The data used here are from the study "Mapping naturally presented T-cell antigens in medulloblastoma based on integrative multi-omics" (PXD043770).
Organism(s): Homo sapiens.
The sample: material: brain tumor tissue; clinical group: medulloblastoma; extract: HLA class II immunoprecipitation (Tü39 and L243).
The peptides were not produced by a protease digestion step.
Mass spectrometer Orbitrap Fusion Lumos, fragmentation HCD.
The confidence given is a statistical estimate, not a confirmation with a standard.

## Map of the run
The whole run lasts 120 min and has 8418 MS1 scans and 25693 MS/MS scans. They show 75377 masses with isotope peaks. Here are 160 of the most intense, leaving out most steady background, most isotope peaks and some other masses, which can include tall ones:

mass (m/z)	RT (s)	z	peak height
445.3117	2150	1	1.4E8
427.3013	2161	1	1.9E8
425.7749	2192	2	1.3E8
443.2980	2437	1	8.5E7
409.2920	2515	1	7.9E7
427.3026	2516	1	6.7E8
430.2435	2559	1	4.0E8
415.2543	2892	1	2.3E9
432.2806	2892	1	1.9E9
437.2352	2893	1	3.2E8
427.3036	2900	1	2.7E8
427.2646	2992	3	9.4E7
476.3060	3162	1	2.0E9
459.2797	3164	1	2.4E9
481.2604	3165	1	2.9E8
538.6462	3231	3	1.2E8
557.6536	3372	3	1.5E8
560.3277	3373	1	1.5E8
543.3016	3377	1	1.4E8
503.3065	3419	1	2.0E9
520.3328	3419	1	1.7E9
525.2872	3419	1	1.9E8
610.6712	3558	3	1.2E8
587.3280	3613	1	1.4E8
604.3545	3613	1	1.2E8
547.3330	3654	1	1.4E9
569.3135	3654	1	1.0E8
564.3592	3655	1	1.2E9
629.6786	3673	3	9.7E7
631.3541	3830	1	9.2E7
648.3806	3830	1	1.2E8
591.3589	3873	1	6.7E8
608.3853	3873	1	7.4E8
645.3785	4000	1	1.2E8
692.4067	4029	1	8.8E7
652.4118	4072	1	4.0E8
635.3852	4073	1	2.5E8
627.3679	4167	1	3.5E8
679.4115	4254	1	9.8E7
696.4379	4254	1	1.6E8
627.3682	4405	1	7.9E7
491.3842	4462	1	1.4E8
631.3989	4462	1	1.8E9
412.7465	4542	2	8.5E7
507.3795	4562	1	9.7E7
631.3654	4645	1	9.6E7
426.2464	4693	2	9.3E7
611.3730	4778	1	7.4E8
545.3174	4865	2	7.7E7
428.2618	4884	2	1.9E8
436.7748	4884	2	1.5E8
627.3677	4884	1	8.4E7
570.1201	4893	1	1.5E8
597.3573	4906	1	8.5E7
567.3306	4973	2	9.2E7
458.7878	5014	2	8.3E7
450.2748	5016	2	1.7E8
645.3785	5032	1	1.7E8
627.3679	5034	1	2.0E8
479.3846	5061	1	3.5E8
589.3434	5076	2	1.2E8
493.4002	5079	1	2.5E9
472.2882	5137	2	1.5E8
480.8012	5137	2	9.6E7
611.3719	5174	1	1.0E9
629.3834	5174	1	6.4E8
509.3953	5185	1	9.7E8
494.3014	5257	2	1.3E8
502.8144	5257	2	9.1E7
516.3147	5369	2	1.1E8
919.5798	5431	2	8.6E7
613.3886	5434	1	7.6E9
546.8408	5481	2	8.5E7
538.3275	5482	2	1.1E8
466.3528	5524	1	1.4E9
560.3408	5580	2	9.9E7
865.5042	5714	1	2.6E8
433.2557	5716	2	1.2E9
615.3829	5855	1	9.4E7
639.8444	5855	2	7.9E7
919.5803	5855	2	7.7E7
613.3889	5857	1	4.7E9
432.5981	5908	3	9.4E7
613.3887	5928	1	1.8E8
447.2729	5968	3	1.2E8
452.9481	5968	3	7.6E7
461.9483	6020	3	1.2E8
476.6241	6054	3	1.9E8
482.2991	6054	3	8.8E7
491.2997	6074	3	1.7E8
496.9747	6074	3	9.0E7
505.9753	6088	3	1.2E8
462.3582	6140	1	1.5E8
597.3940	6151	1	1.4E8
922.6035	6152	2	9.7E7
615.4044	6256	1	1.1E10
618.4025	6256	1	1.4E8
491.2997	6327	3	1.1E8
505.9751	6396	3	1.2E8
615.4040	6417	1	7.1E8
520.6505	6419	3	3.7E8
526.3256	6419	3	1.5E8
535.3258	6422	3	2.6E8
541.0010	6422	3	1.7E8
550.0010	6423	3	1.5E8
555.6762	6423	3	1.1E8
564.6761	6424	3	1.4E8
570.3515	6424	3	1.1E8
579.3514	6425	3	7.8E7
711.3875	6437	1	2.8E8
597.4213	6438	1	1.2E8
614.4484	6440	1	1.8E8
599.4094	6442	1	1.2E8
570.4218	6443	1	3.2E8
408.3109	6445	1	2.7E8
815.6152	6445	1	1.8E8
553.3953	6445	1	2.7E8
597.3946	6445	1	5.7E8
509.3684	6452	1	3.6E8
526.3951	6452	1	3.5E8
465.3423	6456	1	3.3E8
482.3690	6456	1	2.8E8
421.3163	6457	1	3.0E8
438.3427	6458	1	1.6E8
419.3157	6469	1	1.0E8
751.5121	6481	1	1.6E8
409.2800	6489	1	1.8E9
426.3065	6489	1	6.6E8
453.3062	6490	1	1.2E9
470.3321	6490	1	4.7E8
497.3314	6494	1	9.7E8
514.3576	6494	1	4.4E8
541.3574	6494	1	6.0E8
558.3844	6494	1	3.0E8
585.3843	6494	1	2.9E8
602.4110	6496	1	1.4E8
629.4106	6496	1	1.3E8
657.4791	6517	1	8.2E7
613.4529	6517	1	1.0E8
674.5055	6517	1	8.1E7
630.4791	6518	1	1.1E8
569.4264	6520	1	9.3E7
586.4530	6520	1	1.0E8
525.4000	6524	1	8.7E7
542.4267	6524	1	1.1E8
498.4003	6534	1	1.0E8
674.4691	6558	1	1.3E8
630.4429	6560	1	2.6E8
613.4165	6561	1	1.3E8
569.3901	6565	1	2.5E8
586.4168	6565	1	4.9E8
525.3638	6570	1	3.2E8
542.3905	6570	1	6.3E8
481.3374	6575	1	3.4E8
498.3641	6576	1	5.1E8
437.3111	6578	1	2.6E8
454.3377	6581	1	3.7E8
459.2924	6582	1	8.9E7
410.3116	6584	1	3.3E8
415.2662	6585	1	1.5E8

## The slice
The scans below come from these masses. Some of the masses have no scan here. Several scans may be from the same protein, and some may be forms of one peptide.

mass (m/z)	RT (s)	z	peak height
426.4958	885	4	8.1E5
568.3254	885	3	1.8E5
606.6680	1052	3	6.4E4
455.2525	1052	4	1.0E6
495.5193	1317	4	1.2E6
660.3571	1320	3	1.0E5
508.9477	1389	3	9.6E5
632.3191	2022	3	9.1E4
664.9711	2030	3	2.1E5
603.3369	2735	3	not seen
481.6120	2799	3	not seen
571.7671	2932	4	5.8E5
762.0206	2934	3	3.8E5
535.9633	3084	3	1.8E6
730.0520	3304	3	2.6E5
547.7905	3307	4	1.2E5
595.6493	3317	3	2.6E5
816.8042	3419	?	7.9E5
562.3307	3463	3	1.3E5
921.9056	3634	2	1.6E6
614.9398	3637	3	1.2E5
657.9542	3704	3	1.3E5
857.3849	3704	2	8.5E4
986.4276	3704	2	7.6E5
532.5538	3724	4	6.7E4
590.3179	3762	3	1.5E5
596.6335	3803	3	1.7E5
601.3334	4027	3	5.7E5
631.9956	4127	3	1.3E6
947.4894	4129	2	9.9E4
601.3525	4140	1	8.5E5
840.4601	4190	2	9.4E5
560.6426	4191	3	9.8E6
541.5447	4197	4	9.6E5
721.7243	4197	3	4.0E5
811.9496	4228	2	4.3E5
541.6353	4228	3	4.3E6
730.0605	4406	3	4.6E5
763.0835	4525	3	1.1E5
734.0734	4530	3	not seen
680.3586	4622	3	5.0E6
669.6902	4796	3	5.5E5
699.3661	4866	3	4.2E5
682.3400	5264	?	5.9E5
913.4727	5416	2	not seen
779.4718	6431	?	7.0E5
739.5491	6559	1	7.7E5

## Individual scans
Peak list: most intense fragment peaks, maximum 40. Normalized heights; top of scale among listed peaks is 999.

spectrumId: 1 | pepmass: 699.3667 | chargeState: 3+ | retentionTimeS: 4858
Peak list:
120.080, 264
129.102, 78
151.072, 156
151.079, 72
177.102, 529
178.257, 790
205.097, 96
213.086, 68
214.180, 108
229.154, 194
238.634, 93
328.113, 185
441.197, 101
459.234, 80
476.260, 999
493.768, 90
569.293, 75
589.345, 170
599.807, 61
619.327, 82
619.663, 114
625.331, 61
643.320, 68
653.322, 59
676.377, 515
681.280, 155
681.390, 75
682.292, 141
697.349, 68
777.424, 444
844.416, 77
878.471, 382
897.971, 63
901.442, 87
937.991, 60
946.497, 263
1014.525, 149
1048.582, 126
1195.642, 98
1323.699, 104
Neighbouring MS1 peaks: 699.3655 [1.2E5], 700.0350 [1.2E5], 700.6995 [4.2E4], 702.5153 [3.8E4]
Ions assigned: {"immonium F": 120.080, "a2": 177.102, "b2": 205.097, "int PD": 213.086, "y4++": 238.634, "int PDD": 328.113, "int PDDL": 441.197, "y4-NH3": 459.234, "y4": 476.260, "int PDDLK": 569.293, "y5": 589.345, "y6": 676.377, "int PDDLKQ": 697.349, "y7": 777.424, "y8": 878.471, "y16++": 897.971, "b8": 901.442, "y17-NH3++": 937.991, "y17++": 946.497, "y10": 1048.582, "y11": 1195.642, "y12": 1323.699}
Peptide: GFPDDLKQFGLTTSIPFRG - near certain
Protein: Laminin subunit alpha-2 (LAMA2, P24043)

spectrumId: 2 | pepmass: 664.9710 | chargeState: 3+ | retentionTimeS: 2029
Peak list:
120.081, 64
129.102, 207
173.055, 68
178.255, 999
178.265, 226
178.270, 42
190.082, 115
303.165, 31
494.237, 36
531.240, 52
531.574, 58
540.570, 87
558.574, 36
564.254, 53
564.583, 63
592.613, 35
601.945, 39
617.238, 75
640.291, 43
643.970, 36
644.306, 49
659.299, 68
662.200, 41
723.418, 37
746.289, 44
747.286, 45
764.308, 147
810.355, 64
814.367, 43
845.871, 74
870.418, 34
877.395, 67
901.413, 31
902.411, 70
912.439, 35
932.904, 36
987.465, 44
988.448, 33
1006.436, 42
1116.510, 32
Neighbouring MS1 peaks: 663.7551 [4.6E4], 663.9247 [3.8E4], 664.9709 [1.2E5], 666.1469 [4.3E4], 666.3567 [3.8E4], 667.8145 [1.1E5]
Ions assigned: {"immonium F": 120.081, "y2-NH3": 173.055, "y2": 190.082, "y3": 303.165, "y9++": 494.237, "b5": 617.238, "parent-NH3+++": 659.299, "b6-NH3": 747.286, "b6": 764.308, "b13++": 810.355, "b14++": 845.871, "b7": 877.395, "b15++": 902.411, "y16++": 932.904, "y9": 987.465, "b8": 1006.436, "y10": 1116.510}
Peptide: KDDEEFIESNKM[+15.9949]HAING - near certain
Protein: Ceruloplasmin (CP, P00450)

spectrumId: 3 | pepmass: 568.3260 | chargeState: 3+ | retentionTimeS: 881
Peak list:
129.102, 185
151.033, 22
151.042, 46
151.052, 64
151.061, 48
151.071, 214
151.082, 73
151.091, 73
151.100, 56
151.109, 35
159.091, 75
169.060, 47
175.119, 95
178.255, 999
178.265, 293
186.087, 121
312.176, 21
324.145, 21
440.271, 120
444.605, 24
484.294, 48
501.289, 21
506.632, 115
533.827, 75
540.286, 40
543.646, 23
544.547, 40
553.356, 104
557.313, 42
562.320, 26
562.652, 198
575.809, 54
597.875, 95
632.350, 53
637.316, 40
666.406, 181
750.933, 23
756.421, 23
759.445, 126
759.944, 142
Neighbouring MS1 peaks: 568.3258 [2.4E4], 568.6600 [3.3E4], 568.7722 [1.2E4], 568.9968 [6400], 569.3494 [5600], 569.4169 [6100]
Ions assigned: {"immonium W": 159.091, "b2-NH3": 169.060, "y1": 175.119, "b2": 186.087, "y2": 312.176, "y3": 440.271, "y11+++": 444.605, "y8++": 484.294, "y12+++": 506.632, "y9++": 533.827, "y4": 553.356, "parent-H2O+++": 562.320, "parent-NH3+++": 562.652, "b10++": 575.809, "y10++": 597.875, "b11++": 632.350, "b5": 637.316, "y11++": 666.406, "y12-NH3++": 750.933, "b13-NH3++": 756.421, "y12++": 759.445, "y12++ iso1": 759.944}
Peptide: GQWHKVTANKIKHR - near certain
Protein: Laminin subunit alpha-2 (LAMA2, P24043)

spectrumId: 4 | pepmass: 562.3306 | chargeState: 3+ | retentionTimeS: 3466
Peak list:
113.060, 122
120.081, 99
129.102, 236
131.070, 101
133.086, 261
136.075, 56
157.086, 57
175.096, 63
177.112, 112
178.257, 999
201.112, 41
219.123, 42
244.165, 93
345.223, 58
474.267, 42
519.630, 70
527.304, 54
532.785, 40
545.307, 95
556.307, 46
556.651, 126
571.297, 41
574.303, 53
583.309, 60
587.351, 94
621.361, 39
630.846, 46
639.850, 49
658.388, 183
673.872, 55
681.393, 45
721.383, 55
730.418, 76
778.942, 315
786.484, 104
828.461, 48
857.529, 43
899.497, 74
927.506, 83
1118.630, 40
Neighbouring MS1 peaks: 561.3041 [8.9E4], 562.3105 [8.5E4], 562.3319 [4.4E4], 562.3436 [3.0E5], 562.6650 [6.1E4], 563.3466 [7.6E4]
Ions assigned: {"immonium F": 120.081, "y3": 345.223, "y4": 474.267, "y14+++": 519.630, "parent-NH3+++": 556.651, "y5": 587.351, "y6": 658.388, "y12++": 673.872, "b6": 681.393, "y13++": 730.418, "y14++": 778.942, "y7": 786.484, "b7": 828.461, "b8": 899.497, "y10": 1118.630}
Peptide: KPLEVNFAKALELRG - near certain
Protein: Laminin subunit alpha-2 (LAMA2, P24043)

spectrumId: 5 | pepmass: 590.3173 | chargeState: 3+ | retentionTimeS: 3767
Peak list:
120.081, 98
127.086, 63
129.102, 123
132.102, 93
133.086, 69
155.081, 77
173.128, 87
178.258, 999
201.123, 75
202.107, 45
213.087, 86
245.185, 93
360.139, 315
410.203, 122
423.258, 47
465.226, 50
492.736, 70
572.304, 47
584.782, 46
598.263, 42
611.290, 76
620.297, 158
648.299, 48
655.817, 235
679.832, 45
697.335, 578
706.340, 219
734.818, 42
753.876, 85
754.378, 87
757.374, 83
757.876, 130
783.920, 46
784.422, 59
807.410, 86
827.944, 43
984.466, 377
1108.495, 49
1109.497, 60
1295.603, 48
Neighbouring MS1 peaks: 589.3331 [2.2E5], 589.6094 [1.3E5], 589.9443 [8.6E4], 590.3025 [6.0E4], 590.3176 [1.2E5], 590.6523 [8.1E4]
Ions assigned: {"y1": 132.102, "y2": 245.185, "b9++": 492.736, "b11++": 584.782, "b12-H2O++": 611.290, "b12++": 620.297, "b13++": 655.817, "b14-H2O++": 697.335, "b14++": 706.340, "b15-H2O++": 753.876, "b15-H2O++ iso1": 754.378, "b9": 984.466}
Peptide: ASSHRNSMIPSAATLII - very likely
Protein: Calsyntenin-3 (CLSTN3, Q9BQT9)

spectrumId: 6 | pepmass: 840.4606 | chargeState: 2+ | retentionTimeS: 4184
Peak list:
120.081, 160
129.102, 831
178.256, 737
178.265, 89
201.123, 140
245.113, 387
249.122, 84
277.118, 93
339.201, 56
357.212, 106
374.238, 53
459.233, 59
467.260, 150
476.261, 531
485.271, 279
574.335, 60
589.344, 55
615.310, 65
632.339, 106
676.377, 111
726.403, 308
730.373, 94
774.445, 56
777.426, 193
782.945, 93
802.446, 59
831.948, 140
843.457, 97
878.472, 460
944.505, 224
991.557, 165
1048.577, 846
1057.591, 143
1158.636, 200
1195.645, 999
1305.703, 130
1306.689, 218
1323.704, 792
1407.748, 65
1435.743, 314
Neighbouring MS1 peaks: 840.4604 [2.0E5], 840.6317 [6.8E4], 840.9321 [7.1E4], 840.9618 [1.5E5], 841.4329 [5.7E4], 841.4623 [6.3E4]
Compared with scan 1, this peptide measures about 416.17 Da lighter. Shared peaks include that scan's y4, y5, y6, y7, y8, y10, y11 and y12. Shifted by that mass: scan 1's b8 to 485.271 (b4 here).
Ions assigned: {"immonium F": 120.081, "a2": 201.123, "b3-H2O": 339.201, "b3": 357.212, "y4-NH3": 459.233, "b4-H2O": 467.260, "y4": 476.261, "b4": 485.271, "y5": 589.344, "b5-NH3": 615.310, "b5": 632.339, "y6": 676.377, "y13++": 726.403, "a7": 774.445, "y7": 777.426, "y14++": 782.945, "b7": 802.446, "parent-NH3++": 831.948, "y8": 878.472, "y9": 991.557, "y10": 1048.577, "y11": 1195.645, "y12-H2O": 1305.703, "y12": 1323.704}
Peptide: DLKQFGLTTSIPFRG - near certain
Protein: Laminin subunit alpha-2 (LAMA2, P24043)

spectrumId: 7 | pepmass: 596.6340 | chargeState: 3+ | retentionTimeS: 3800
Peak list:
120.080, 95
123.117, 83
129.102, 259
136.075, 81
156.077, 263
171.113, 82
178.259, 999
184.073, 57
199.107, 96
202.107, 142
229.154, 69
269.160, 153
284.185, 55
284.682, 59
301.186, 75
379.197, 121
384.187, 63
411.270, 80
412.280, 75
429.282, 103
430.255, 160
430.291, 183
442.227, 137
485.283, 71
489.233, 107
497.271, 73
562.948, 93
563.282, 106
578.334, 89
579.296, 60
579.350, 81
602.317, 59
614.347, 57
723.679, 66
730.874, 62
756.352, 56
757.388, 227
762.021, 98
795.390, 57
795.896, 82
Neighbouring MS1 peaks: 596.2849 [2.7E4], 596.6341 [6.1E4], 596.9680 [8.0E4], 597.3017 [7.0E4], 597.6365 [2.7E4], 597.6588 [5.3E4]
Ions assigned: {"immonium F": 120.080, "immonium Y": 136.075, "y1": 156.077, "a2": 171.113, "b2": 199.107, "y2": 269.160, "y6++": 379.197, "y3": 384.187, "int PYLD": 489.233, "y4": 497.271, "y14+++": 562.948, "y14+++ iso1": 563.282, "int PYLDI": 602.317, "y12++": 730.874, "b7-H2O": 756.352, "y6": 757.388, "y13++": 795.390, "y13++ iso1": 795.896}
Peptide: TPEGEIFKEPYLDIH - near certain
Protein: Hedgehog-interacting protein (HHIP, Q96QV1)

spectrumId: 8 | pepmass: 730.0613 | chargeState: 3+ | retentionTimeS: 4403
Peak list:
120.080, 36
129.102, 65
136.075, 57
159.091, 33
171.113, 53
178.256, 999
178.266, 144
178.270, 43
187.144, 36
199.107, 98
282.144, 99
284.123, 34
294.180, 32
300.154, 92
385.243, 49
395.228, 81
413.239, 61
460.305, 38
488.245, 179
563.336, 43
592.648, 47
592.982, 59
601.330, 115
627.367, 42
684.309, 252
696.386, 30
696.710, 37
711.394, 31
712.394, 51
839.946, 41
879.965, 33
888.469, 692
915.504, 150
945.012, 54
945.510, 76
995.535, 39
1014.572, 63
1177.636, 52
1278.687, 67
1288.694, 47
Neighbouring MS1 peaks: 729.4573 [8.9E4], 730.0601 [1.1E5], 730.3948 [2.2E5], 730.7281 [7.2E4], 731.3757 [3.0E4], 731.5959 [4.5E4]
Ions assigned: {"immonium Y": 136.075, "immonium W": 159.091, "a2": 171.113, "b2": 199.107, "b3-H2O": 282.144, "int PGE": 284.123, "b3": 300.154, "a4": 385.243, "b4-H2O": 395.228, "b4": 413.239, "y4": 488.245, "y5": 601.330, "y11++": 696.386, "y6-NH3": 712.394, "y14++": 839.946, "y15++": 888.469, "y7": 915.504, "y16++": 945.012, "y16++ iso1": 945.510, "y17++": 995.535, "y8": 1014.572, "y9": 1177.636, "y10": 1278.687}
Peptide: TPTLPGETLTYVWKIPERS - near certain
Protein: Ceruloplasmin (CP, P00450)

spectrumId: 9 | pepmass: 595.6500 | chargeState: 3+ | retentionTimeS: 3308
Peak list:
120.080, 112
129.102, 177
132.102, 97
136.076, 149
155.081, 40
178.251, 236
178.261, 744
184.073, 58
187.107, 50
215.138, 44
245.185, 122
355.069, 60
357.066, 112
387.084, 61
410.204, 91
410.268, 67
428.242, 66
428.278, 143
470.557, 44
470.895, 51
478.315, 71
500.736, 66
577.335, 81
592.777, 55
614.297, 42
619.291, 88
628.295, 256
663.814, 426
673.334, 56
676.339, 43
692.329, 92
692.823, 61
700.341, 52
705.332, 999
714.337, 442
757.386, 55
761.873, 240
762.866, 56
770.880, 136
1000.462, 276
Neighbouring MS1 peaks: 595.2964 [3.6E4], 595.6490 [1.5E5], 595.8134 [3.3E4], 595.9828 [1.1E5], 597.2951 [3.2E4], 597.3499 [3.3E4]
Compared with scan 5, the neutral mass is about 16.00 Da heavier. Shared peaks include that scan's y1 and y2. Shifted by that mass, divided by the ion's charge: scan 5's b9 to 1000.462, b9++ to 500.736, b11++ to 592.777, b12++ to 628.295, b13++ to 663.814.
Ions assigned: {"y1": 132.102, "int TL": 215.138, "y2": 245.185, "b9++": 500.736, "b11++": 592.777, "b12-H2O++": 619.291, "b12++": 628.295, "b13++": 663.814, "b14-H2O++": 705.332, "b14++": 714.337, "b15-H2O++": 761.873, "b15++": 770.880, "b9": 1000.462}
Peptide: ASSHRNSM[+15.9949]IPSAATLII - very likely
Protein: Calsyntenin-3 (CLSTN3, Q9BQT9)

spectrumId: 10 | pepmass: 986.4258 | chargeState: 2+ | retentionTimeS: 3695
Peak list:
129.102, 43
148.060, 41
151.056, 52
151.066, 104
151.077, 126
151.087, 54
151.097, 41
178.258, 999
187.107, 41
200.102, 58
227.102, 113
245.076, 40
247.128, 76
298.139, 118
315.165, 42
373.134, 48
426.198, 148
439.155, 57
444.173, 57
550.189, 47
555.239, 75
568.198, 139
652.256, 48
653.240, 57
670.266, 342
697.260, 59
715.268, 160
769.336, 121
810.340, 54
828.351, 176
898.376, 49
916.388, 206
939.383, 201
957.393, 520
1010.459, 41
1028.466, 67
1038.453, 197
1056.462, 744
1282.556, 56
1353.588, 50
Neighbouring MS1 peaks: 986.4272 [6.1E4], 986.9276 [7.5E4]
Ions assigned: {"y1": 148.060, "int AQ": 200.102, "int PE": 227.102, "int ED": 245.076, "y2": 247.128, "int PEA": 298.139, "int QED": 373.134, "int PEAQ": 426.198, "b4": 439.155, "int AQED": 444.173, "b5-H2O": 550.189, "int PEAQE": 555.239, "b5": 568.198, "int PEAQED": 670.266, "b6-H2O": 697.260, "b6": 715.268, "b7-H2O": 810.340, "b7": 828.351, "y8-H2O": 898.376, "y8": 916.388, "b8-H2O": 939.383, "b8": 957.393, "a9": 1028.466, "b9-H2O": 1038.453, "b9": 1056.462, "b11": 1282.556, "b12": 1353.588}
Peptide: EGDHEFLEVPEAQEDVE - near certain
Protein: Alpha-1B-glycoprotein (A1BG, P04217)

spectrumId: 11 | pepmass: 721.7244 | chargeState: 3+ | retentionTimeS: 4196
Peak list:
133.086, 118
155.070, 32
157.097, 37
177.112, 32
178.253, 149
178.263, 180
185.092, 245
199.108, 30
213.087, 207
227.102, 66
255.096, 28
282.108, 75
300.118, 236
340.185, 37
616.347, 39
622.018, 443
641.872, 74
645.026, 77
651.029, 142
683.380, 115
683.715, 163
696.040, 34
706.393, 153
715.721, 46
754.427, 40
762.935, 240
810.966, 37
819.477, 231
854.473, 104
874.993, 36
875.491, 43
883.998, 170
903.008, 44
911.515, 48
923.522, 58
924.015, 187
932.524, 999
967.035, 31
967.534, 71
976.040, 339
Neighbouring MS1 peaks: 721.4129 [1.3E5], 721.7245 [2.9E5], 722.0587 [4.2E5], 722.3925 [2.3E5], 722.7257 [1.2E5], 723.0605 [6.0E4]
Ions assigned: {"a2": 185.092, "int PE-CO": 199.108, "b2": 213.087, "int PE": 227.102, "b3-H2O": 282.108, "b3": 300.118, "int PEL": 340.185, "y15+++": 622.018, "y10++": 641.872, "y16+++": 651.029, "y17+++": 683.380, "y17+++ iso1": 683.715, "y11++": 706.393, "parent-H2O+++": 715.721, "y12-NH3++": 754.427, "y12++": 762.935, "y13-NH3++": 810.966, "y13++": 819.477, "y14-H2O++": 874.993, "y14-NH3++": 875.491, "y14++": 883.998, "y15-H2O++": 923.522, "y15-NH3++": 924.015, "y15++": 932.524, "y16-H2O++": 967.035, "y16-NH3++": 967.534, "y16++": 976.040}
Peptide: DPSPELLEFTSARYIRLR - very likely
Protein: Laminin subunit alpha-2 (LAMA2, P24043)

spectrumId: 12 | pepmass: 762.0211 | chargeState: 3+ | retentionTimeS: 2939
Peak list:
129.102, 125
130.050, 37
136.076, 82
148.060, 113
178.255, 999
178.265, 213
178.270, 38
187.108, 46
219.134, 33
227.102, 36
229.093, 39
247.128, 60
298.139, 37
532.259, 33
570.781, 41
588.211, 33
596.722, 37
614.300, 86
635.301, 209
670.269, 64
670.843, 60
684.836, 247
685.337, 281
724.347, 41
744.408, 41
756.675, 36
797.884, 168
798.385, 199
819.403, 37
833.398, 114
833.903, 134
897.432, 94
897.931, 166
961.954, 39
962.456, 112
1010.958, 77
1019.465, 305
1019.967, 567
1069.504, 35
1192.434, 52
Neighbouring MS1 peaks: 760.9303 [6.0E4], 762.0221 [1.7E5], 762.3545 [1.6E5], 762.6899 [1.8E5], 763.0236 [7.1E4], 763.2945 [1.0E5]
Ions assigned: {"y1-H2O": 130.050, "y1": 148.060, "y2": 247.128, "int PEA": 298.139, "b9++": 570.781, "b5": 614.300, "b10++": 635.301, "int PEAQED": 670.269, "b11++": 684.836, "b11++ iso1": 685.337, "b13++": 797.884, "b13++ iso1": 798.385, "b14++": 833.398, "b14++ iso1": 833.903, "b15++": 897.432, "b15++ iso1": 897.931, "b16++": 961.954, "b17-NH3++": 1010.958, "b17++": 1019.465, "b17++ iso1": 1019.967}
Peptide: RREGDHEFLEVPEAQEDVE - near certain
Protein: Alpha-1B-glycoprotein (A1BG, P04217)

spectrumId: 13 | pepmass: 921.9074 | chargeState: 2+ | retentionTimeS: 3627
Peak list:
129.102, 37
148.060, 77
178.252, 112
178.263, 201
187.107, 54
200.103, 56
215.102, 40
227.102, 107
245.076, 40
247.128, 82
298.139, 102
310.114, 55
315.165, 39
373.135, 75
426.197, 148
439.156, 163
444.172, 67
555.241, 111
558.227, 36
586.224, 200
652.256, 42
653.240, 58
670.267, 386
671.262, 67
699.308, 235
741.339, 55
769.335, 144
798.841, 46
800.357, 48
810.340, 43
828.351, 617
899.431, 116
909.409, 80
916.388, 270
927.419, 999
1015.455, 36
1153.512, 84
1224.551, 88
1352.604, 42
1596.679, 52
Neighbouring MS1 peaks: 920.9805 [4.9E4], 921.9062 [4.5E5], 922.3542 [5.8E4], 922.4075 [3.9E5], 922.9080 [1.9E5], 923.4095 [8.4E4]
Relative to scan 10, this peptide measures about 129.04 Da lighter. Shared peaks include that scan's y1, y2 and y8. Moved by the same mass: scan 10's b4 to 310.114 (b3 here), b5 to 439.156 (b4 here), b6 to 586.224 (b5 here), b7 to 699.308 (b6 here), b8 to 828.351 (b7 here).
Ions assigned: {"y1": 148.060, "int DV-CO": 187.107, "int AQ": 200.103, "int DV": 215.102, "int PE": 227.102, "int ED": 245.076, "y2": 247.128, "int PEA": 298.139, "b3": 310.114, "int QED": 373.135, "int PEAQ": 426.197, "b4": 439.156, "int AQED": 444.172, "int PEAQE": 555.241, "a5": 558.227, "b5": 586.224, "int PEAQED": 670.267, "b6": 699.308, "b14++": 798.841, "a7": 800.357, "b7-H2O": 810.340, "b7": 828.351, "b8-H2O": 909.409, "y8": 916.388, "b8": 927.419, "y9": 1015.455, "b10": 1153.512, "b11": 1224.551, "b12": 1352.604, "b14": 1596.679}
Peptide: GDHEFLEVPEAQEDVE - near certain
Protein: Alpha-1B-glycoprotein (A1BG, P04217)

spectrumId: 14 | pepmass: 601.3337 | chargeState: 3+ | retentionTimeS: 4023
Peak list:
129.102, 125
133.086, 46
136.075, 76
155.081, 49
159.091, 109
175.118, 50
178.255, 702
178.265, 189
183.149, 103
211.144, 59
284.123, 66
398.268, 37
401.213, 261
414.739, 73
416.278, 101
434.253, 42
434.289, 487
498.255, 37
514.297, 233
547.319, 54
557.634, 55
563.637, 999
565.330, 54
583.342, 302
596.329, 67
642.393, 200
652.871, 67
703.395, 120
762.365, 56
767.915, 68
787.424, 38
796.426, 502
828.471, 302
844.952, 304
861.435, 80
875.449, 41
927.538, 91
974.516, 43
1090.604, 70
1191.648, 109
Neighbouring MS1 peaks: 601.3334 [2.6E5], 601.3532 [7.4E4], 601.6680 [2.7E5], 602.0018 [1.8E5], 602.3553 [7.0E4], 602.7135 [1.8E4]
Ions assigned: {"immonium Y": 136.075, "int PG": 155.081, "immonium W": 159.091, "y1": 175.118, "a2": 183.149, "b2": 211.144, "int PGE": 284.123, "y3": 401.213, "y6++": 414.739, "b5": 498.255, "y4": 514.297, "y14+++": 563.637, "y9++": 596.329, "y5": 642.393, "y10++": 652.871, "y11++": 703.395, "y12++": 767.915, "y13-H2O++": 787.424, "y13++": 796.426, "y6": 828.471, "y14++": 844.952, "b8": 875.449, "y7": 927.538, "b9": 974.516, "y8": 1090.604, "y9": 1191.648}
Peptide: LPGETLTYVWKIPER - near certain
Protein: Ceruloplasmin (CP, P00450)

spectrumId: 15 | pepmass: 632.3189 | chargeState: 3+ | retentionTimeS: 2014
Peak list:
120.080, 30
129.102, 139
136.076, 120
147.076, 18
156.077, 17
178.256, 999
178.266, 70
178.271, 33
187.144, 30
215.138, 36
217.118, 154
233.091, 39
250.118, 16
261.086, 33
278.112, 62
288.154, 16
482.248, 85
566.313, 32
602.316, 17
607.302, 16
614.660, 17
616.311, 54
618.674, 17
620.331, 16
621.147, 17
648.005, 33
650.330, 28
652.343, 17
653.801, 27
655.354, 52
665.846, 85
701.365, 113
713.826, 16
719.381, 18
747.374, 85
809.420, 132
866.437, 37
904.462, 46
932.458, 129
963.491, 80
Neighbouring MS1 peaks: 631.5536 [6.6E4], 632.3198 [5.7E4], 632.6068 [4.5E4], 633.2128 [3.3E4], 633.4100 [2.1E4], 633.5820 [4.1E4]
Ions assigned: {"immonium Y": 136.076, "y2": 217.118, "a2": 250.118, "b2-NH3": 261.086, "b2": 278.112, "y3": 288.154, "y10++": 482.248, "b11++": 607.302, "int PQSRSV": 655.354, "y16++": 809.420, "y9": 866.437, "a8": 904.462, "b8": 932.458, "y10": 963.491}
Peptide: YNPQSRSVPPSASHVAPT - very likely
Protein: Ceruloplasmin (CP, P00450)

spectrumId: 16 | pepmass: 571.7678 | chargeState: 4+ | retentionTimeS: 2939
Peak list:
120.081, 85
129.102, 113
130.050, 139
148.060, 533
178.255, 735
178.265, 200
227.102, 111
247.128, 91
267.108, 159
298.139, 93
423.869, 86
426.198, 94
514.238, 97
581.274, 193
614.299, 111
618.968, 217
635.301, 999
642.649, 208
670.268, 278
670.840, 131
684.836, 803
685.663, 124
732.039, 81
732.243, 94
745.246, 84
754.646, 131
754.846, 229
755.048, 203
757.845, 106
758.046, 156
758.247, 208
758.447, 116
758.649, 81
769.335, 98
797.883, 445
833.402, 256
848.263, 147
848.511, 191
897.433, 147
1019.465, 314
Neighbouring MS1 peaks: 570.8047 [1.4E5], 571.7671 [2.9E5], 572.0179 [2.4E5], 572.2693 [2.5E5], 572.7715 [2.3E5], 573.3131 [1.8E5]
The same neutral mass as scan 12, in a different charge state and at about the same time. The peaks in common include that scan's b10++, b11++, b13++, b14++, b15++, b17++, y1 and y2.
Ions assigned: {"immonium F": 120.081, "y1-H2O": 130.050, "y1": 148.060, "int PE": 227.102, "y2": 247.128, "int HE": 267.108, "int PEA": 298.139, "b10+++": 423.869, "int PEAQ": 426.198, "b8++": 514.238, "b5": 614.299, "b10++": 635.301, "int PEAQED": 670.268, "b11++": 684.836, "b13++": 797.883, "b14++": 833.402, "b15++": 897.433, "b17++": 1019.465}
Peptide: RREGDHEFLEVPEAQEDVE - near certain
Protein: Alpha-1B-glycoprotein (A1BG, P04217)

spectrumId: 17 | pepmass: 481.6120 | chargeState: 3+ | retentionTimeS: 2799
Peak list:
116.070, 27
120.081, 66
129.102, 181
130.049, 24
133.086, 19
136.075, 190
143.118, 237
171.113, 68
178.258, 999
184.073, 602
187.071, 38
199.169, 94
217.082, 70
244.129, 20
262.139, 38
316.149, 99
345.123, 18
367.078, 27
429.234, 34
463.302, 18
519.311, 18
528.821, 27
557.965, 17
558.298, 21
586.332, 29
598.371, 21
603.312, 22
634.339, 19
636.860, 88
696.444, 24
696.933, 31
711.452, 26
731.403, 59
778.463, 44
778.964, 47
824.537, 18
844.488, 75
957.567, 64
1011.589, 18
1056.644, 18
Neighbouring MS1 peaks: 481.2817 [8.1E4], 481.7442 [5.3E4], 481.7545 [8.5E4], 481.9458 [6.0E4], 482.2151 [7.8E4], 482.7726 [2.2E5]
Ions assigned: {"a2": 143.118, "b2": 171.113, "y2-H2O": 244.129, "y2": 262.139, "int VTD": 316.149, "int TDVI": 429.234, "y9++": 528.821, "y10++": 586.332, "y5": 603.312, "y11++": 636.860, "y6": 731.403, "y7": 844.488, "y8": 957.567, "y9": 1056.644}
Peptide: AVTDVIIKNNLKD - near certain
Protein: Guanine nucleotide-binding protein G(i) subunit alpha-2 (GNAI2, P04899) (or a close relative)

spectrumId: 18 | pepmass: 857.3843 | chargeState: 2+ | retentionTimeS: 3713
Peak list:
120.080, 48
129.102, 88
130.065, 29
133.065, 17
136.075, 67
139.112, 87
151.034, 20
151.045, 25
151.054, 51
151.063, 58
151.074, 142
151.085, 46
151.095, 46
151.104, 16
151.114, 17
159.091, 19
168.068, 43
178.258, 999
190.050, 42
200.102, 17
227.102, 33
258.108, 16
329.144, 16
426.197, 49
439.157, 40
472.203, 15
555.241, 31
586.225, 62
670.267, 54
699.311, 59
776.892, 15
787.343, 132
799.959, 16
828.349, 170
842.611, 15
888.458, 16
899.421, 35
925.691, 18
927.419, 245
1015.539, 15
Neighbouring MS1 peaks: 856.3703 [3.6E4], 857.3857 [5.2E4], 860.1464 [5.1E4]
Against scan 13, the neutral mass is about 129.05 Da lighter. Recurring here: that scan's b4, b5, b6, b7 and b8. Shifted by that mass: scan 13's y8 to 787.343 (y7 here).
Ions assigned: {"immonium F": 120.080, "int EAQ": 329.144, "int PEAQ": 426.197, "b4": 439.157, "y4-H2O": 472.203, "int PEAQE": 555.241, "b5": 586.225, "int PEAQED": 670.267, "b6": 699.311, "y7": 787.343, "b7": 828.349, "a8": 899.421, "b8": 927.419}
Peptide: GDHEFLEVPEAQEDV - very likely
Protein: Alpha-1B-glycoprotein (A1BG, P04217)

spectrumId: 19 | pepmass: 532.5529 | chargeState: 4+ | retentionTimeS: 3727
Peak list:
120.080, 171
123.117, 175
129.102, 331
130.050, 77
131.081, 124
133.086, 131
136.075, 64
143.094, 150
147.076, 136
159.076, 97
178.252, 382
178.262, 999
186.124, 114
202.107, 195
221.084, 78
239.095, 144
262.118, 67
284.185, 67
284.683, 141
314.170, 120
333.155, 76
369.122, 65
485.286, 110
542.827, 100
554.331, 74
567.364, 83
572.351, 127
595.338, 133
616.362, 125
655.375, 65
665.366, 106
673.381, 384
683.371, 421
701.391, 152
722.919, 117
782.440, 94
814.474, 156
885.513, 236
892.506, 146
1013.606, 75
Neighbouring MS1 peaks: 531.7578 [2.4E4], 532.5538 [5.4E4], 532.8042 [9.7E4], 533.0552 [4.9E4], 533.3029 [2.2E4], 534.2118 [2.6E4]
Ions assigned: {"immonium F": 120.080, "y1-NH3": 130.050, "a2": 131.081, "y1": 147.076, "b2": 159.076, "int GK": 186.124, "int NF": 262.118, "int ALE": 314.170, "int NFA": 333.155, "y10++": 542.827, "b6": 554.331, "y5": 572.351, "y16+++": 595.338, "y11++": 616.362, "a7": 655.375, "b7-H2O": 665.366, "y12++": 673.381, "b7": 683.371, "y6": 701.391, "y13++": 722.919, "b8": 782.440, "y7": 814.474, "y8": 885.513, "y16++": 892.506, "y9": 1013.606}
Peptide: GTGKPLEVNFAKALELRGVQ - near certain
Protein: Laminin subunit alpha-2 (LAMA2, P24043)

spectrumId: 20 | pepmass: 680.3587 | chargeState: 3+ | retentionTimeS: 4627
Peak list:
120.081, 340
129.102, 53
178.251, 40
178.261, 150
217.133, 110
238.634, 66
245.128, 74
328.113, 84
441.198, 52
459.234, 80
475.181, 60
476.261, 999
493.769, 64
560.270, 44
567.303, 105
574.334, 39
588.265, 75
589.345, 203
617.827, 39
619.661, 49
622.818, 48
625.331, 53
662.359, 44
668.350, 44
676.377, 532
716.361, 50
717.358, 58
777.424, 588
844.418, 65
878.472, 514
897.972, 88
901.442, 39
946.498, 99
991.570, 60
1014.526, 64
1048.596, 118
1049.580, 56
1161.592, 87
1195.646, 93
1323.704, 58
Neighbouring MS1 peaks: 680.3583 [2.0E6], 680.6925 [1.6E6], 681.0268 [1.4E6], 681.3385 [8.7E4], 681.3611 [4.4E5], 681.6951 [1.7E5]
Compared with scan 1, this peptide measures about 57.02 Da lighter. Shared peaks include that scan's y5, y6, y7, y8, y11, y12, y16++ and y17++. Shifted by that mass: that scan's b8 to 844.418 (b7 here).
Ions assigned: {"immonium F": 120.081, "a2": 217.133, "y4++": 238.634, "b2": 245.128, "int PDD": 328.113, "int PDDL": 441.198, "y4-NH3": 459.234, "b4": 475.181, "y4": 476.261, "a5": 560.270, "b5": 588.265, "y5": 589.345, "b11-H2O++": 622.818, "y12++": 662.359, "y6": 676.377, "b6": 716.361, "y7": 777.424, "b7": 844.418, "y8": 878.472, "y16++": 897.972, "y17++": 946.498, "b10": 1161.592, "y11": 1195.646, "y12": 1323.704}
Peptide: FPDDLKQFGLTTSIPFRG - near certain
Protein: Laminin subunit alpha-2 (LAMA2, P24043)

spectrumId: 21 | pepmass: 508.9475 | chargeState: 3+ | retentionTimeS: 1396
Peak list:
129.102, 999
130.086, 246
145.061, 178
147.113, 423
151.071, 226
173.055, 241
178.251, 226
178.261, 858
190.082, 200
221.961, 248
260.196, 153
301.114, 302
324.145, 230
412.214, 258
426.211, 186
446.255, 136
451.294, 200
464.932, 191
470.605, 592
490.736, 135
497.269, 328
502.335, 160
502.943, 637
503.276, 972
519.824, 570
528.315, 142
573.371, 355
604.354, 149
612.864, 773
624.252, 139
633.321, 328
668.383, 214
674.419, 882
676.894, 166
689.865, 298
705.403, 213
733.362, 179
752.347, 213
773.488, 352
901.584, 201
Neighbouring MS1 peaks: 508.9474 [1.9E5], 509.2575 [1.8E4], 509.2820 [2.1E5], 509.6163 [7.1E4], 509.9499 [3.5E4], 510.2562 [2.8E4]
Ions assigned: {"y1-H2O": 129.102, "y1-NH3": 130.086, "a2": 145.061, "y1": 147.113, "b2": 173.055, "y2": 260.196, "b3": 301.114, "int WH": 324.145, "b7++": 426.211, "y8++": 451.294, "y12+++": 470.605, "y4": 502.335, "parent-H2O+++": 502.943, "parent-NH3+++": 503.276, "y9++": 519.824, "y5": 573.371, "y10-NH3++": 604.354, "y10++": 612.864, "b5": 624.252, "b11++": 633.321, "y11-NH3++": 668.383, "y6": 674.419, "y11++": 676.894, "b12++": 689.865, "y12++": 705.403, "b6": 752.347, "y7": 773.488, "y8": 901.584}
Peptide: DGQWHKVTANKIK - near certain
Protein: Laminin subunit alpha-2 (LAMA2, P24043)

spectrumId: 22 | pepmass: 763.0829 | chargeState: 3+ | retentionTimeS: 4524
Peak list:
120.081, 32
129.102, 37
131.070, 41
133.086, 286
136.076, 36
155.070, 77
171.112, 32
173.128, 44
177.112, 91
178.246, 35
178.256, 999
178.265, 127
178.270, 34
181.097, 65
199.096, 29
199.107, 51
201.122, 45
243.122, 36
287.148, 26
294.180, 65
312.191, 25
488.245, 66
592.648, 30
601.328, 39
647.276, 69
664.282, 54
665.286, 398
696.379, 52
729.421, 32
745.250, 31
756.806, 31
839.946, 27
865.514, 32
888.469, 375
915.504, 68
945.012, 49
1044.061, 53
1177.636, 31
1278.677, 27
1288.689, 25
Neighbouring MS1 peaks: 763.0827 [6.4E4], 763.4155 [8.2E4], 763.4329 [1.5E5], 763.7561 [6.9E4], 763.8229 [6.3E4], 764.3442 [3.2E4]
Against scan 8, the neutral mass is about 99.06 Da heavier. The peaks in common include scan 8's y5, y7, y9, y10, y11++, y14++, y15++ and y16++.
Ions assigned: {"immonium Y": 136.076, "a2": 173.128, "b2": 201.122, "int PTL-H2O": 294.180, "int PTL": 312.191, "y4": 488.245, "y5": 601.328, "y11++": 696.379, "y6": 729.421, "y14++": 839.946, "y15++": 888.469, "y7": 915.504, "y16++": 945.012, "y18++": 1044.061, "y9": 1177.636, "y10": 1278.677}
Peptide: VTPTLPGETLTYVWKIPERS - near certain
Protein: Ceruloplasmin (CP, P00450)

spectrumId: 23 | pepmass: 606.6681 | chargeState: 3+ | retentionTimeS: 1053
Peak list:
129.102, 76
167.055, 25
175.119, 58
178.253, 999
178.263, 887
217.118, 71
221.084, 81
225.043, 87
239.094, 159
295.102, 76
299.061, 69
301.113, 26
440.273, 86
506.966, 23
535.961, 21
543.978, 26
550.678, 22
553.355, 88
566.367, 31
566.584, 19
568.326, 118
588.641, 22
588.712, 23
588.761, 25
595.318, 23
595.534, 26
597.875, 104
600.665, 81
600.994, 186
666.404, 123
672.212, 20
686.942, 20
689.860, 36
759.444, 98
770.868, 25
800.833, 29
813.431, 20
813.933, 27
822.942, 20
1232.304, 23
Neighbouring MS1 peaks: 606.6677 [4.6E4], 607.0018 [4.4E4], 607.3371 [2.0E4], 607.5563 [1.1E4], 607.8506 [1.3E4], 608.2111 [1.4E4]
Against scan 3, this peptide measures about 115.03 Da heavier. Recurring here: scan 3's y1, y3, y4, y10++, y11++ and y12++. Moved by the same mass, divided by the ion's charge: that scan's b2 to 301.113 (b3 here), b11++ to 689.860 (b12++ here).
Ions assigned: {"y1": 175.119, "b3": 301.113, "y3": 440.273, "y4": 553.355, "y14+++": 568.326, "y10++": 597.875, "parent-H2O+++": 600.665, "parent-NH3+++": 600.994, "y11++": 666.404, "b12++": 689.860, "y12++": 759.444, "b14-H2O++": 813.431, "b14-NH3++": 813.933}
Peptide: DGQWHKVTANKIKHR - very likely
Protein: Laminin subunit alpha-2 (LAMA2, P24043)

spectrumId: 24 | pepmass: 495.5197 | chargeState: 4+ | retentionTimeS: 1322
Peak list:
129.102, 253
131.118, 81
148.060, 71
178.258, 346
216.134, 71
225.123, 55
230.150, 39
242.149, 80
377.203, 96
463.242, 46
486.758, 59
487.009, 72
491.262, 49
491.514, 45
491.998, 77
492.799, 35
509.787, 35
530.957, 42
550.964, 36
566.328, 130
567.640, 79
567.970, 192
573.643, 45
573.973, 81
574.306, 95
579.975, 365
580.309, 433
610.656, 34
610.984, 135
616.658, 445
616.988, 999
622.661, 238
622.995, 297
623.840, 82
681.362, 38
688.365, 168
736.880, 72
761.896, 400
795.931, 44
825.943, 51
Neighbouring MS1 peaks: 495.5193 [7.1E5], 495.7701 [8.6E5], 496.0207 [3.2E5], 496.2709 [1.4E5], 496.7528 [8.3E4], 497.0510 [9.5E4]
Ions assigned: {"y1": 148.060, "b2-NH3": 225.123, "b2": 242.149, "y3": 377.203, "parent-NH3++++": 491.262, "parent-NH3++++ iso1": 491.514, "y8++": 509.787, "y13+++": 550.964, "y9++": 566.328, "y14+++": 579.975, "y14+++ iso1": 580.309, "y15+++": 622.661, "y15+++ iso1": 622.995, "y10++": 623.840, "y11++": 688.365, "y12++": 761.896, "y13++": 825.943}
Peptide: IQSKFEDLNKRKDTKE - near certain
Protein: Guanine nucleotide-binding protein G(i) subunit alpha-2 (GNAI2, P04899)

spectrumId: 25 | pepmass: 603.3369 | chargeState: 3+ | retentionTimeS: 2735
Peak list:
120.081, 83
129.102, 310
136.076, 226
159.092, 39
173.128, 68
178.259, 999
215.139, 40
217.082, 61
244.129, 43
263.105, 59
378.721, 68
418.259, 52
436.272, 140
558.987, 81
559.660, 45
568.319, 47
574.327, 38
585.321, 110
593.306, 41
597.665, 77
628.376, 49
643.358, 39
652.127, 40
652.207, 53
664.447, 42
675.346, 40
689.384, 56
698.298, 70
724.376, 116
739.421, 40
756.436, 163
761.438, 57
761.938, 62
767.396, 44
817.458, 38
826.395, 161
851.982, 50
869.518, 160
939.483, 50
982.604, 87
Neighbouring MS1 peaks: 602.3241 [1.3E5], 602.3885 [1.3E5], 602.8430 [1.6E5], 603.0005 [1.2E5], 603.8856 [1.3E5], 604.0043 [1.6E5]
Ions assigned: {"immonium Y": 136.076, "y2-H2O": 217.082, "b7++": 378.721, "y15+++": 574.327, "parent-NH3+++": 597.665, "b6": 628.376, "y6": 698.298, "b7": 756.436, "y14++": 817.458, "y7": 826.395, "b15++": 851.982, "b8": 869.518, "y8": 939.483, "b9": 982.604}
Peptide: SSARILQIIKGKDYES - very likely
Protein: Hedgehog-interacting protein (HHIP, Q96QV1)

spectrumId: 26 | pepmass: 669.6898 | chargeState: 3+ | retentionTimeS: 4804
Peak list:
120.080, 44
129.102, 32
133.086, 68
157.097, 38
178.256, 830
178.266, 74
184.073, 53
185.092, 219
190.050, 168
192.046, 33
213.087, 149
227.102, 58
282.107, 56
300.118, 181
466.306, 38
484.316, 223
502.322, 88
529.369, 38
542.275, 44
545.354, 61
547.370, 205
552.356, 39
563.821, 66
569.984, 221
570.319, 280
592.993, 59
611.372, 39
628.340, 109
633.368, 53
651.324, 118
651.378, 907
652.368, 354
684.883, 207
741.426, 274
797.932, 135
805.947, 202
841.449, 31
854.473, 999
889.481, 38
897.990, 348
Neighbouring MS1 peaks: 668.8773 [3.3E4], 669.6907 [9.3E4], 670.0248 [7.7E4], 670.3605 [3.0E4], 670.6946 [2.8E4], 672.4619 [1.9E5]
Relative to scan 11, this peptide measures about 156.10 Da lighter. Shared peaks include that scan's b2 and b3. Moved by the same mass, divided by the ion's charge: scan 11's y10++ to 563.821 (y9++ here), y11++ to 628.340 (y10++ here), y12++ to 684.883 (y11++ here), y13++ to 741.426 (y12++ here), y14++ to 805.947 (y13++ here).
Ions assigned: {"immonium F": 120.080, "a2": 185.092, "b2": 213.087, "int PE": 227.102, "b3-H2O": 282.107, "b3": 300.118, "y9++": 563.821, "y14+++": 569.984, "y14+++ iso1": 570.319, "y10++": 628.340, "y11++": 684.883, "y12++": 741.426, "y13++": 805.947, "y14++": 854.473, "y15-NH3++": 889.481, "y15++": 897.990}
Peptide: DPSPELLEFTSARYIRL - very likely
Protein: Laminin subunit alpha-2 (LAMA2, P24043)

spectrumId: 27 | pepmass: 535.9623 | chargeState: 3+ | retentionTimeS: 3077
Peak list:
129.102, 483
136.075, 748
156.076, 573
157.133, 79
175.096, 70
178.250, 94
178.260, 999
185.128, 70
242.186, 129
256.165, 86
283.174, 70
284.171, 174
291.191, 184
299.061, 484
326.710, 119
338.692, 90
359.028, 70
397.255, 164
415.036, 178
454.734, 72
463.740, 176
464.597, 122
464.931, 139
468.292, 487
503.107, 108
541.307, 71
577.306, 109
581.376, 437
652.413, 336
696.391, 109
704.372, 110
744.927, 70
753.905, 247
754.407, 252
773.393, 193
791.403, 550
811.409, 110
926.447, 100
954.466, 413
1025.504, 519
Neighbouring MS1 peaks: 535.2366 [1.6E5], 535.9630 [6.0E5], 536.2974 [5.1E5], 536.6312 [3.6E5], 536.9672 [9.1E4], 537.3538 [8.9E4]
Ions assigned: {"immonium Y": 136.075, "y1": 156.076, "int AL-CO": 157.133, "int AL": 185.128, "int LK": 242.186, "int ALA": 256.165, "y2": 284.171, "y5++": 291.191, "y6++": 326.710, "y3": 397.255, "y12+++": 464.597, "y12+++ iso1": 464.931, "y4": 468.292, "b5": 541.307, "y5": 581.376, "y6": 652.413, "y12++": 696.391, "b6": 704.372, "y13++": 753.905, "y13++ iso1": 754.407, "b7-H2O": 773.393, "b7": 791.403, "b8": 954.466, "b9": 1025.504}
Peptide: VDARVYSYALALKH - near certain
Protein: ADP-sugar pyrophosphatase (NUDT5, Q9UKK9)

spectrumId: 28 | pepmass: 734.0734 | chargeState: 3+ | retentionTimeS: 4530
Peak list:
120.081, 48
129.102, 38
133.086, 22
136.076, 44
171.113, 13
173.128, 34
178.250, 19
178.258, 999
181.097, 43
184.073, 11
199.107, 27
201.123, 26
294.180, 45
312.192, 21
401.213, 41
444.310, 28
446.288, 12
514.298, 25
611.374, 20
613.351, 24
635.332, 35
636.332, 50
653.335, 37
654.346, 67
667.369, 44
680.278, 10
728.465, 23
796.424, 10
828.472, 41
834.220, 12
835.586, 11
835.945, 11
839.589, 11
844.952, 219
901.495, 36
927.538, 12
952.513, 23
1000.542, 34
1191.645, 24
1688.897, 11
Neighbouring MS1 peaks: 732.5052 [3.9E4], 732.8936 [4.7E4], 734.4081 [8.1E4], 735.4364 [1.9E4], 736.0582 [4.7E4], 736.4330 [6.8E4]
Against scan 22, the neutral mass is about 87.03 Da lighter. Recurring here: scan 22's b2. Shifted by that mass, divided by the ion's charge: scan 22's y4 to 401.213 (y3 here), y5 to 514.298 (y4 here), y7 to 828.472 (y6 here), y10 to 1191.645 (y9 here), y14++ to 796.424 (y13++ here).
Ions assigned: {"immonium Y": 136.076, "a2": 173.128, "b2": 201.123, "int PTL-H2O": 294.180, "int PTL": 312.192, "y3": 401.213, "y4": 514.298, "y17+++": 667.369, "y13++": 796.424, "y6": 828.472, "y14-H2O++": 835.945, "y14++": 844.952, "y15++": 901.495, "y7": 927.538, "y17++": 1000.542, "y9": 1191.645, "y14": 1688.897}
Peptide: VTPTLPGETLTYVWKIPER - near certain
Protein: Ceruloplasmin (CP, P00450)

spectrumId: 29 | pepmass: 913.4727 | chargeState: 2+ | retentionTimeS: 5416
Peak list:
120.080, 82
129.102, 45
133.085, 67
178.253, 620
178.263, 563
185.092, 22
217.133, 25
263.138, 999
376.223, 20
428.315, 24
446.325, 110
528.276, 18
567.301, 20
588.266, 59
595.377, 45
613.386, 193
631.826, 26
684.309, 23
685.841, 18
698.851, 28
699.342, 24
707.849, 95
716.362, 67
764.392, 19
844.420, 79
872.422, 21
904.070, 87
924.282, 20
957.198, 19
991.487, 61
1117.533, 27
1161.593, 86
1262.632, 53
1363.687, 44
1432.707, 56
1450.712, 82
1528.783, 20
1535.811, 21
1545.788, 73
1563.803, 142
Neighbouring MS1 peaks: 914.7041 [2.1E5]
Against scan 20, this peptide measures about 213.12 Da lighter. Recurring here: scan 20's b5, b6, b7 and b10. Shifted by that mass: scan 20's y4 to 263.138 (y2 here), y5 to 376.223 (y3 here).
Ions assigned: {"immonium F": 120.080, "a2": 217.133, "y2": 263.138, "y3": 376.223, "b5": 588.266, "b11++": 631.826, "b6": 716.362, "b7": 844.420, "b8": 991.487, "b10": 1161.593, "b11": 1262.632, "b12": 1363.687, "b13-H2O": 1432.707, "b13": 1450.712, "a14": 1535.811, "b14-H2O": 1545.788, "b14": 1563.803}
Peptide: FPDDLKQFGLTTSIPF - near certain
Protein: Laminin subunit alpha-2 (LAMA2, P24043)

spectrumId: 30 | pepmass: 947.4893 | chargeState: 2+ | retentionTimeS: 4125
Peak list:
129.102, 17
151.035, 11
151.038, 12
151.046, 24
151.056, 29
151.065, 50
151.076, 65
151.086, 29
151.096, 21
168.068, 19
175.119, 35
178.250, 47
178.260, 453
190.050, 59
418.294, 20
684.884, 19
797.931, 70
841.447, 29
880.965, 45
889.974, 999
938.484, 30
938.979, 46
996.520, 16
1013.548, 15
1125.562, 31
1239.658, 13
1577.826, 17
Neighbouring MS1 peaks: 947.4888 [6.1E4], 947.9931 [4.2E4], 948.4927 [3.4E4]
Relative to scan 26, the neutral mass is about 113.08 Da lighter. Shifted by that mass, divided by the ion's charge: that scan's y12++ to 684.884 (y11++ here), y14++ to 797.931 (y13++ here), y15++ to 841.447 (y14++ here).
Ions assigned: {"y1": 175.119, "y11++": 684.884, "y13++": 797.931, "y14++": 841.447, "y15-H2O++": 880.965, "y15++": 889.974, "parent-H2O++": 938.484, "parent-NH3++": 938.979, "y8-NH3": 996.520, "y8": 1013.548, "y9-NH3": 1125.562, "y13-NH3": 1577.826}
Peptide: DPSPELLEFTSARYIR - very likely
Protein: Laminin subunit alpha-2 (LAMA2, P24043)

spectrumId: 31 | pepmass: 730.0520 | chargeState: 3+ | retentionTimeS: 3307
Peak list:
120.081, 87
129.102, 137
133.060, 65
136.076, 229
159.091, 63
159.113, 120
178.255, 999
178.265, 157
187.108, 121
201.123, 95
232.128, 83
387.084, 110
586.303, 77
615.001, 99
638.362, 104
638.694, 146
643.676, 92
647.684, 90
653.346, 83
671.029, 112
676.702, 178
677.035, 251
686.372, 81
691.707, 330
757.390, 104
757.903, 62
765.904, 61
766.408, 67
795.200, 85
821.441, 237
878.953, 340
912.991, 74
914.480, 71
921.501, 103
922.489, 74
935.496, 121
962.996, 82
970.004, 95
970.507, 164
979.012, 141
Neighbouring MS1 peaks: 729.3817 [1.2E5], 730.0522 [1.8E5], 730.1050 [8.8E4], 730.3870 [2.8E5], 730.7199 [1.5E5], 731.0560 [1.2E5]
Ions assigned: {"y2": 133.060, "immonium Y": 136.076, "y3": 232.128, "y18+++": 691.707, "b12++": 757.390, "b13++": 821.441, "b14++": 878.953, "b15++": 935.496, "b16-H2O++": 970.004, "b16-H2O++ iso1": 970.507, "b16++": 979.012}
Peptide: DPIVTRRYYYSVKDISVGG - very likely
Protein: Laminin subunit alpha-2 (LAMA2, P24043)

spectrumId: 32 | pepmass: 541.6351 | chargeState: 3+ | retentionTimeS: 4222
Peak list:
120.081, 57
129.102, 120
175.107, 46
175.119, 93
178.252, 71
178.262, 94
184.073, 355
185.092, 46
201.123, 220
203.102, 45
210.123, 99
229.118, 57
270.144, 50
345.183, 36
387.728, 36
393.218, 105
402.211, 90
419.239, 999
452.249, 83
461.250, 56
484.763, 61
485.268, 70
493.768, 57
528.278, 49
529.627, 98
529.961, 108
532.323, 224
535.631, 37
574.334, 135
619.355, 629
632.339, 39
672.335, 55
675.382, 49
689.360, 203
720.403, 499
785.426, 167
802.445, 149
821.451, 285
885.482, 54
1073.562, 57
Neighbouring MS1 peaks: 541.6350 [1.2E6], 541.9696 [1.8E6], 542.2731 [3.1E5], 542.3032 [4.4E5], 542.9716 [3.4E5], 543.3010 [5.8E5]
Relative to scan 6, the neutral mass is about 57.02 Da lighter. Recurring here: scan 6's b4, b5 and b7. Shifted by that mass: that scan's y4 to 419.239 (y3 here), y5 to 532.323 (y4 here), y6 to 619.355 (y5 here), y7 to 720.403 (y6 here), y8 to 821.451 (y7 here).
Ions assigned: {"immonium F": 120.081, "int TT-CO": 175.107, "y1": 175.119, "int TT-H2O": 185.092, "a2": 201.123, "int TT": 203.102, "y3++": 210.123, "b2": 229.118, "b6++": 345.183, "y3-NH3": 402.211, "y3": 419.239, "b8++": 452.249, "int KQFG": 461.250, "b4": 485.268, "b9-H2O++": 493.768, "y4": 532.323, "parent-H2O+++": 535.631, "y5": 619.355, "b5": 632.339, "b6-NH3": 672.335, "b6": 689.360, "y6": 720.403, "b7": 802.445, "y7": 821.451, "b8-H2O": 885.482, "b10-H2O": 1073.562}
Peptide: DLKQFGLTTSIPFR - near certain
Protein: Laminin subunit alpha-2 (LAMA2, P24043)

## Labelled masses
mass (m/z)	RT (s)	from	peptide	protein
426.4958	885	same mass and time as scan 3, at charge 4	GQWHKVTANKIKHR	LAMA2
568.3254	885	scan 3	GQWHKVTANKIKHR	LAMA2
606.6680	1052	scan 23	DGQWHKVTANKIKHR	LAMA2
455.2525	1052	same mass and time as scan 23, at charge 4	DGQWHKVTANKIKHR	LAMA2
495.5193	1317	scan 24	IQSKFEDLNKRKDTKE	GNAI2
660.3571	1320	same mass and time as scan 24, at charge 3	IQSKFEDLNKRKDTKE	GNAI2
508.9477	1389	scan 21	DGQWHKVTANKIK	LAMA2
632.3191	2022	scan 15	YNPQSRSVPPSASHVAPT	CP
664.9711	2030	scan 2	KDDEEFIESNKM[+15.9949]HAING	CP
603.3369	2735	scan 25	SSARILQIIKGKDYES	HHIP
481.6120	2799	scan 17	AVTDVIIKNNLKD	GNAI2 (or a close relative)
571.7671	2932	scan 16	RREGDHEFLEVPEAQEDVE	A1BG
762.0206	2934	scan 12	RREGDHEFLEVPEAQEDVE	A1BG
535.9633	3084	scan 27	VDARVYSYALALKH	NUDT5
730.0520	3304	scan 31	DPIVTRRYYYSVKDISVGG	LAMA2
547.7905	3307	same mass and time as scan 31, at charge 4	DPIVTRRYYYSVKDISVGG	LAMA2
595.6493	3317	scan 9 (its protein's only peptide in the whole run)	ASSHRNSM[+15.9949]IPSAATLII	CLSTN3 (rests on one peptide)
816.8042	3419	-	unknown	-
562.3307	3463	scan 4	KPLEVNFAKALELRG	LAMA2
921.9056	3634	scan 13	GDHEFLEVPEAQEDVE	A1BG
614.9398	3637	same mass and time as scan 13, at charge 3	GDHEFLEVPEAQEDVE	A1BG
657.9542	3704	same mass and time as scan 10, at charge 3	EGDHEFLEVPEAQEDVE	A1BG
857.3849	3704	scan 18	GDHEFLEVPEAQEDV	A1BG
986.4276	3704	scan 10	EGDHEFLEVPEAQEDVE	A1BG
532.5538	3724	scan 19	GTGKPLEVNFAKALELRGVQ	LAMA2
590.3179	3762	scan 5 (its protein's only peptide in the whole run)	ASSHRNSMIPSAATLII	CLSTN3 (rests on one peptide)
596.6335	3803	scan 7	TPEGEIFKEPYLDIH	HHIP
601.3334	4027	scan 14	LPGETLTYVWKIPER	CP
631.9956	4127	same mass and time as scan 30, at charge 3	DPSPELLEFTSARYIR	LAMA2
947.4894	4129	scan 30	DPSPELLEFTSARYIR	LAMA2
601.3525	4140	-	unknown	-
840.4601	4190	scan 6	DLKQFGLTTSIPFRG	LAMA2
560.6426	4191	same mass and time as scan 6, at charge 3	DLKQFGLTTSIPFRG	LAMA2
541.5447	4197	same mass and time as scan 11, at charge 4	DPSPELLEFTSARYIRLR	LAMA2
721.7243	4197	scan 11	DPSPELLEFTSARYIRLR	LAMA2
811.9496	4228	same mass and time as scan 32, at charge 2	DLKQFGLTTSIPFR	LAMA2
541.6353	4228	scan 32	DLKQFGLTTSIPFR	LAMA2
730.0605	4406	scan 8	TPTLPGETLTYVWKIPERS	CP
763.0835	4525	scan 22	VTPTLPGETLTYVWKIPERS	CP
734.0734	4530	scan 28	VTPTLPGETLTYVWKIPER	CP
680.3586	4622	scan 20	FPDDLKQFGLTTSIPFRG	LAMA2
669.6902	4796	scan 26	DPSPELLEFTSARYIRL	LAMA2
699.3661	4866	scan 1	GFPDDLKQFGLTTSIPFRG	LAMA2
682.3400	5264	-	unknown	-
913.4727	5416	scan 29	FPDDLKQFGLTTSIPF	LAMA2
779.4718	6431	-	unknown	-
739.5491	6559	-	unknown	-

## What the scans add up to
- Scans 1, 3, 4, 6, 11, 19, 20, 21, 23, 26, 29, 30, 31 and 32: 14 peptides of Laminin subunit alpha-2 (LAMA2, P24043). These scans cover residues 227-244, 267-285, 3022-3036, 3068-3086 and 3096-3115 of its 3122 residues.
- Scans 2, 8, 14, 15, 22 and 28: 6 peptides of Ceruloplasmin (CP, P00450). These scans cover residues 495-512, 846-865 and 947-963 of its 1065 residues.
- Scans 7 and 25: 2 peptides of Hedgehog-interacting protein (HHIP, Q96QV1). These scans cover residues 255-269 and 461-476 of its 700 residues.
- Scans 10, 12, 13, 16 and 18: 4 peptides of Alpha-1B-glycoprotein (A1BG, P04217). These scans cover residues 151-169 of its 495 residues.
- Scans 17 and 24: 2 peptides of Guanine nucleotide-binding protein G(i) subunit alpha-2 (GNAI2, P04899). These scans cover residues 304-319 and 339-351 of its 355 residues. 1 of the peptides could also come from a close relative.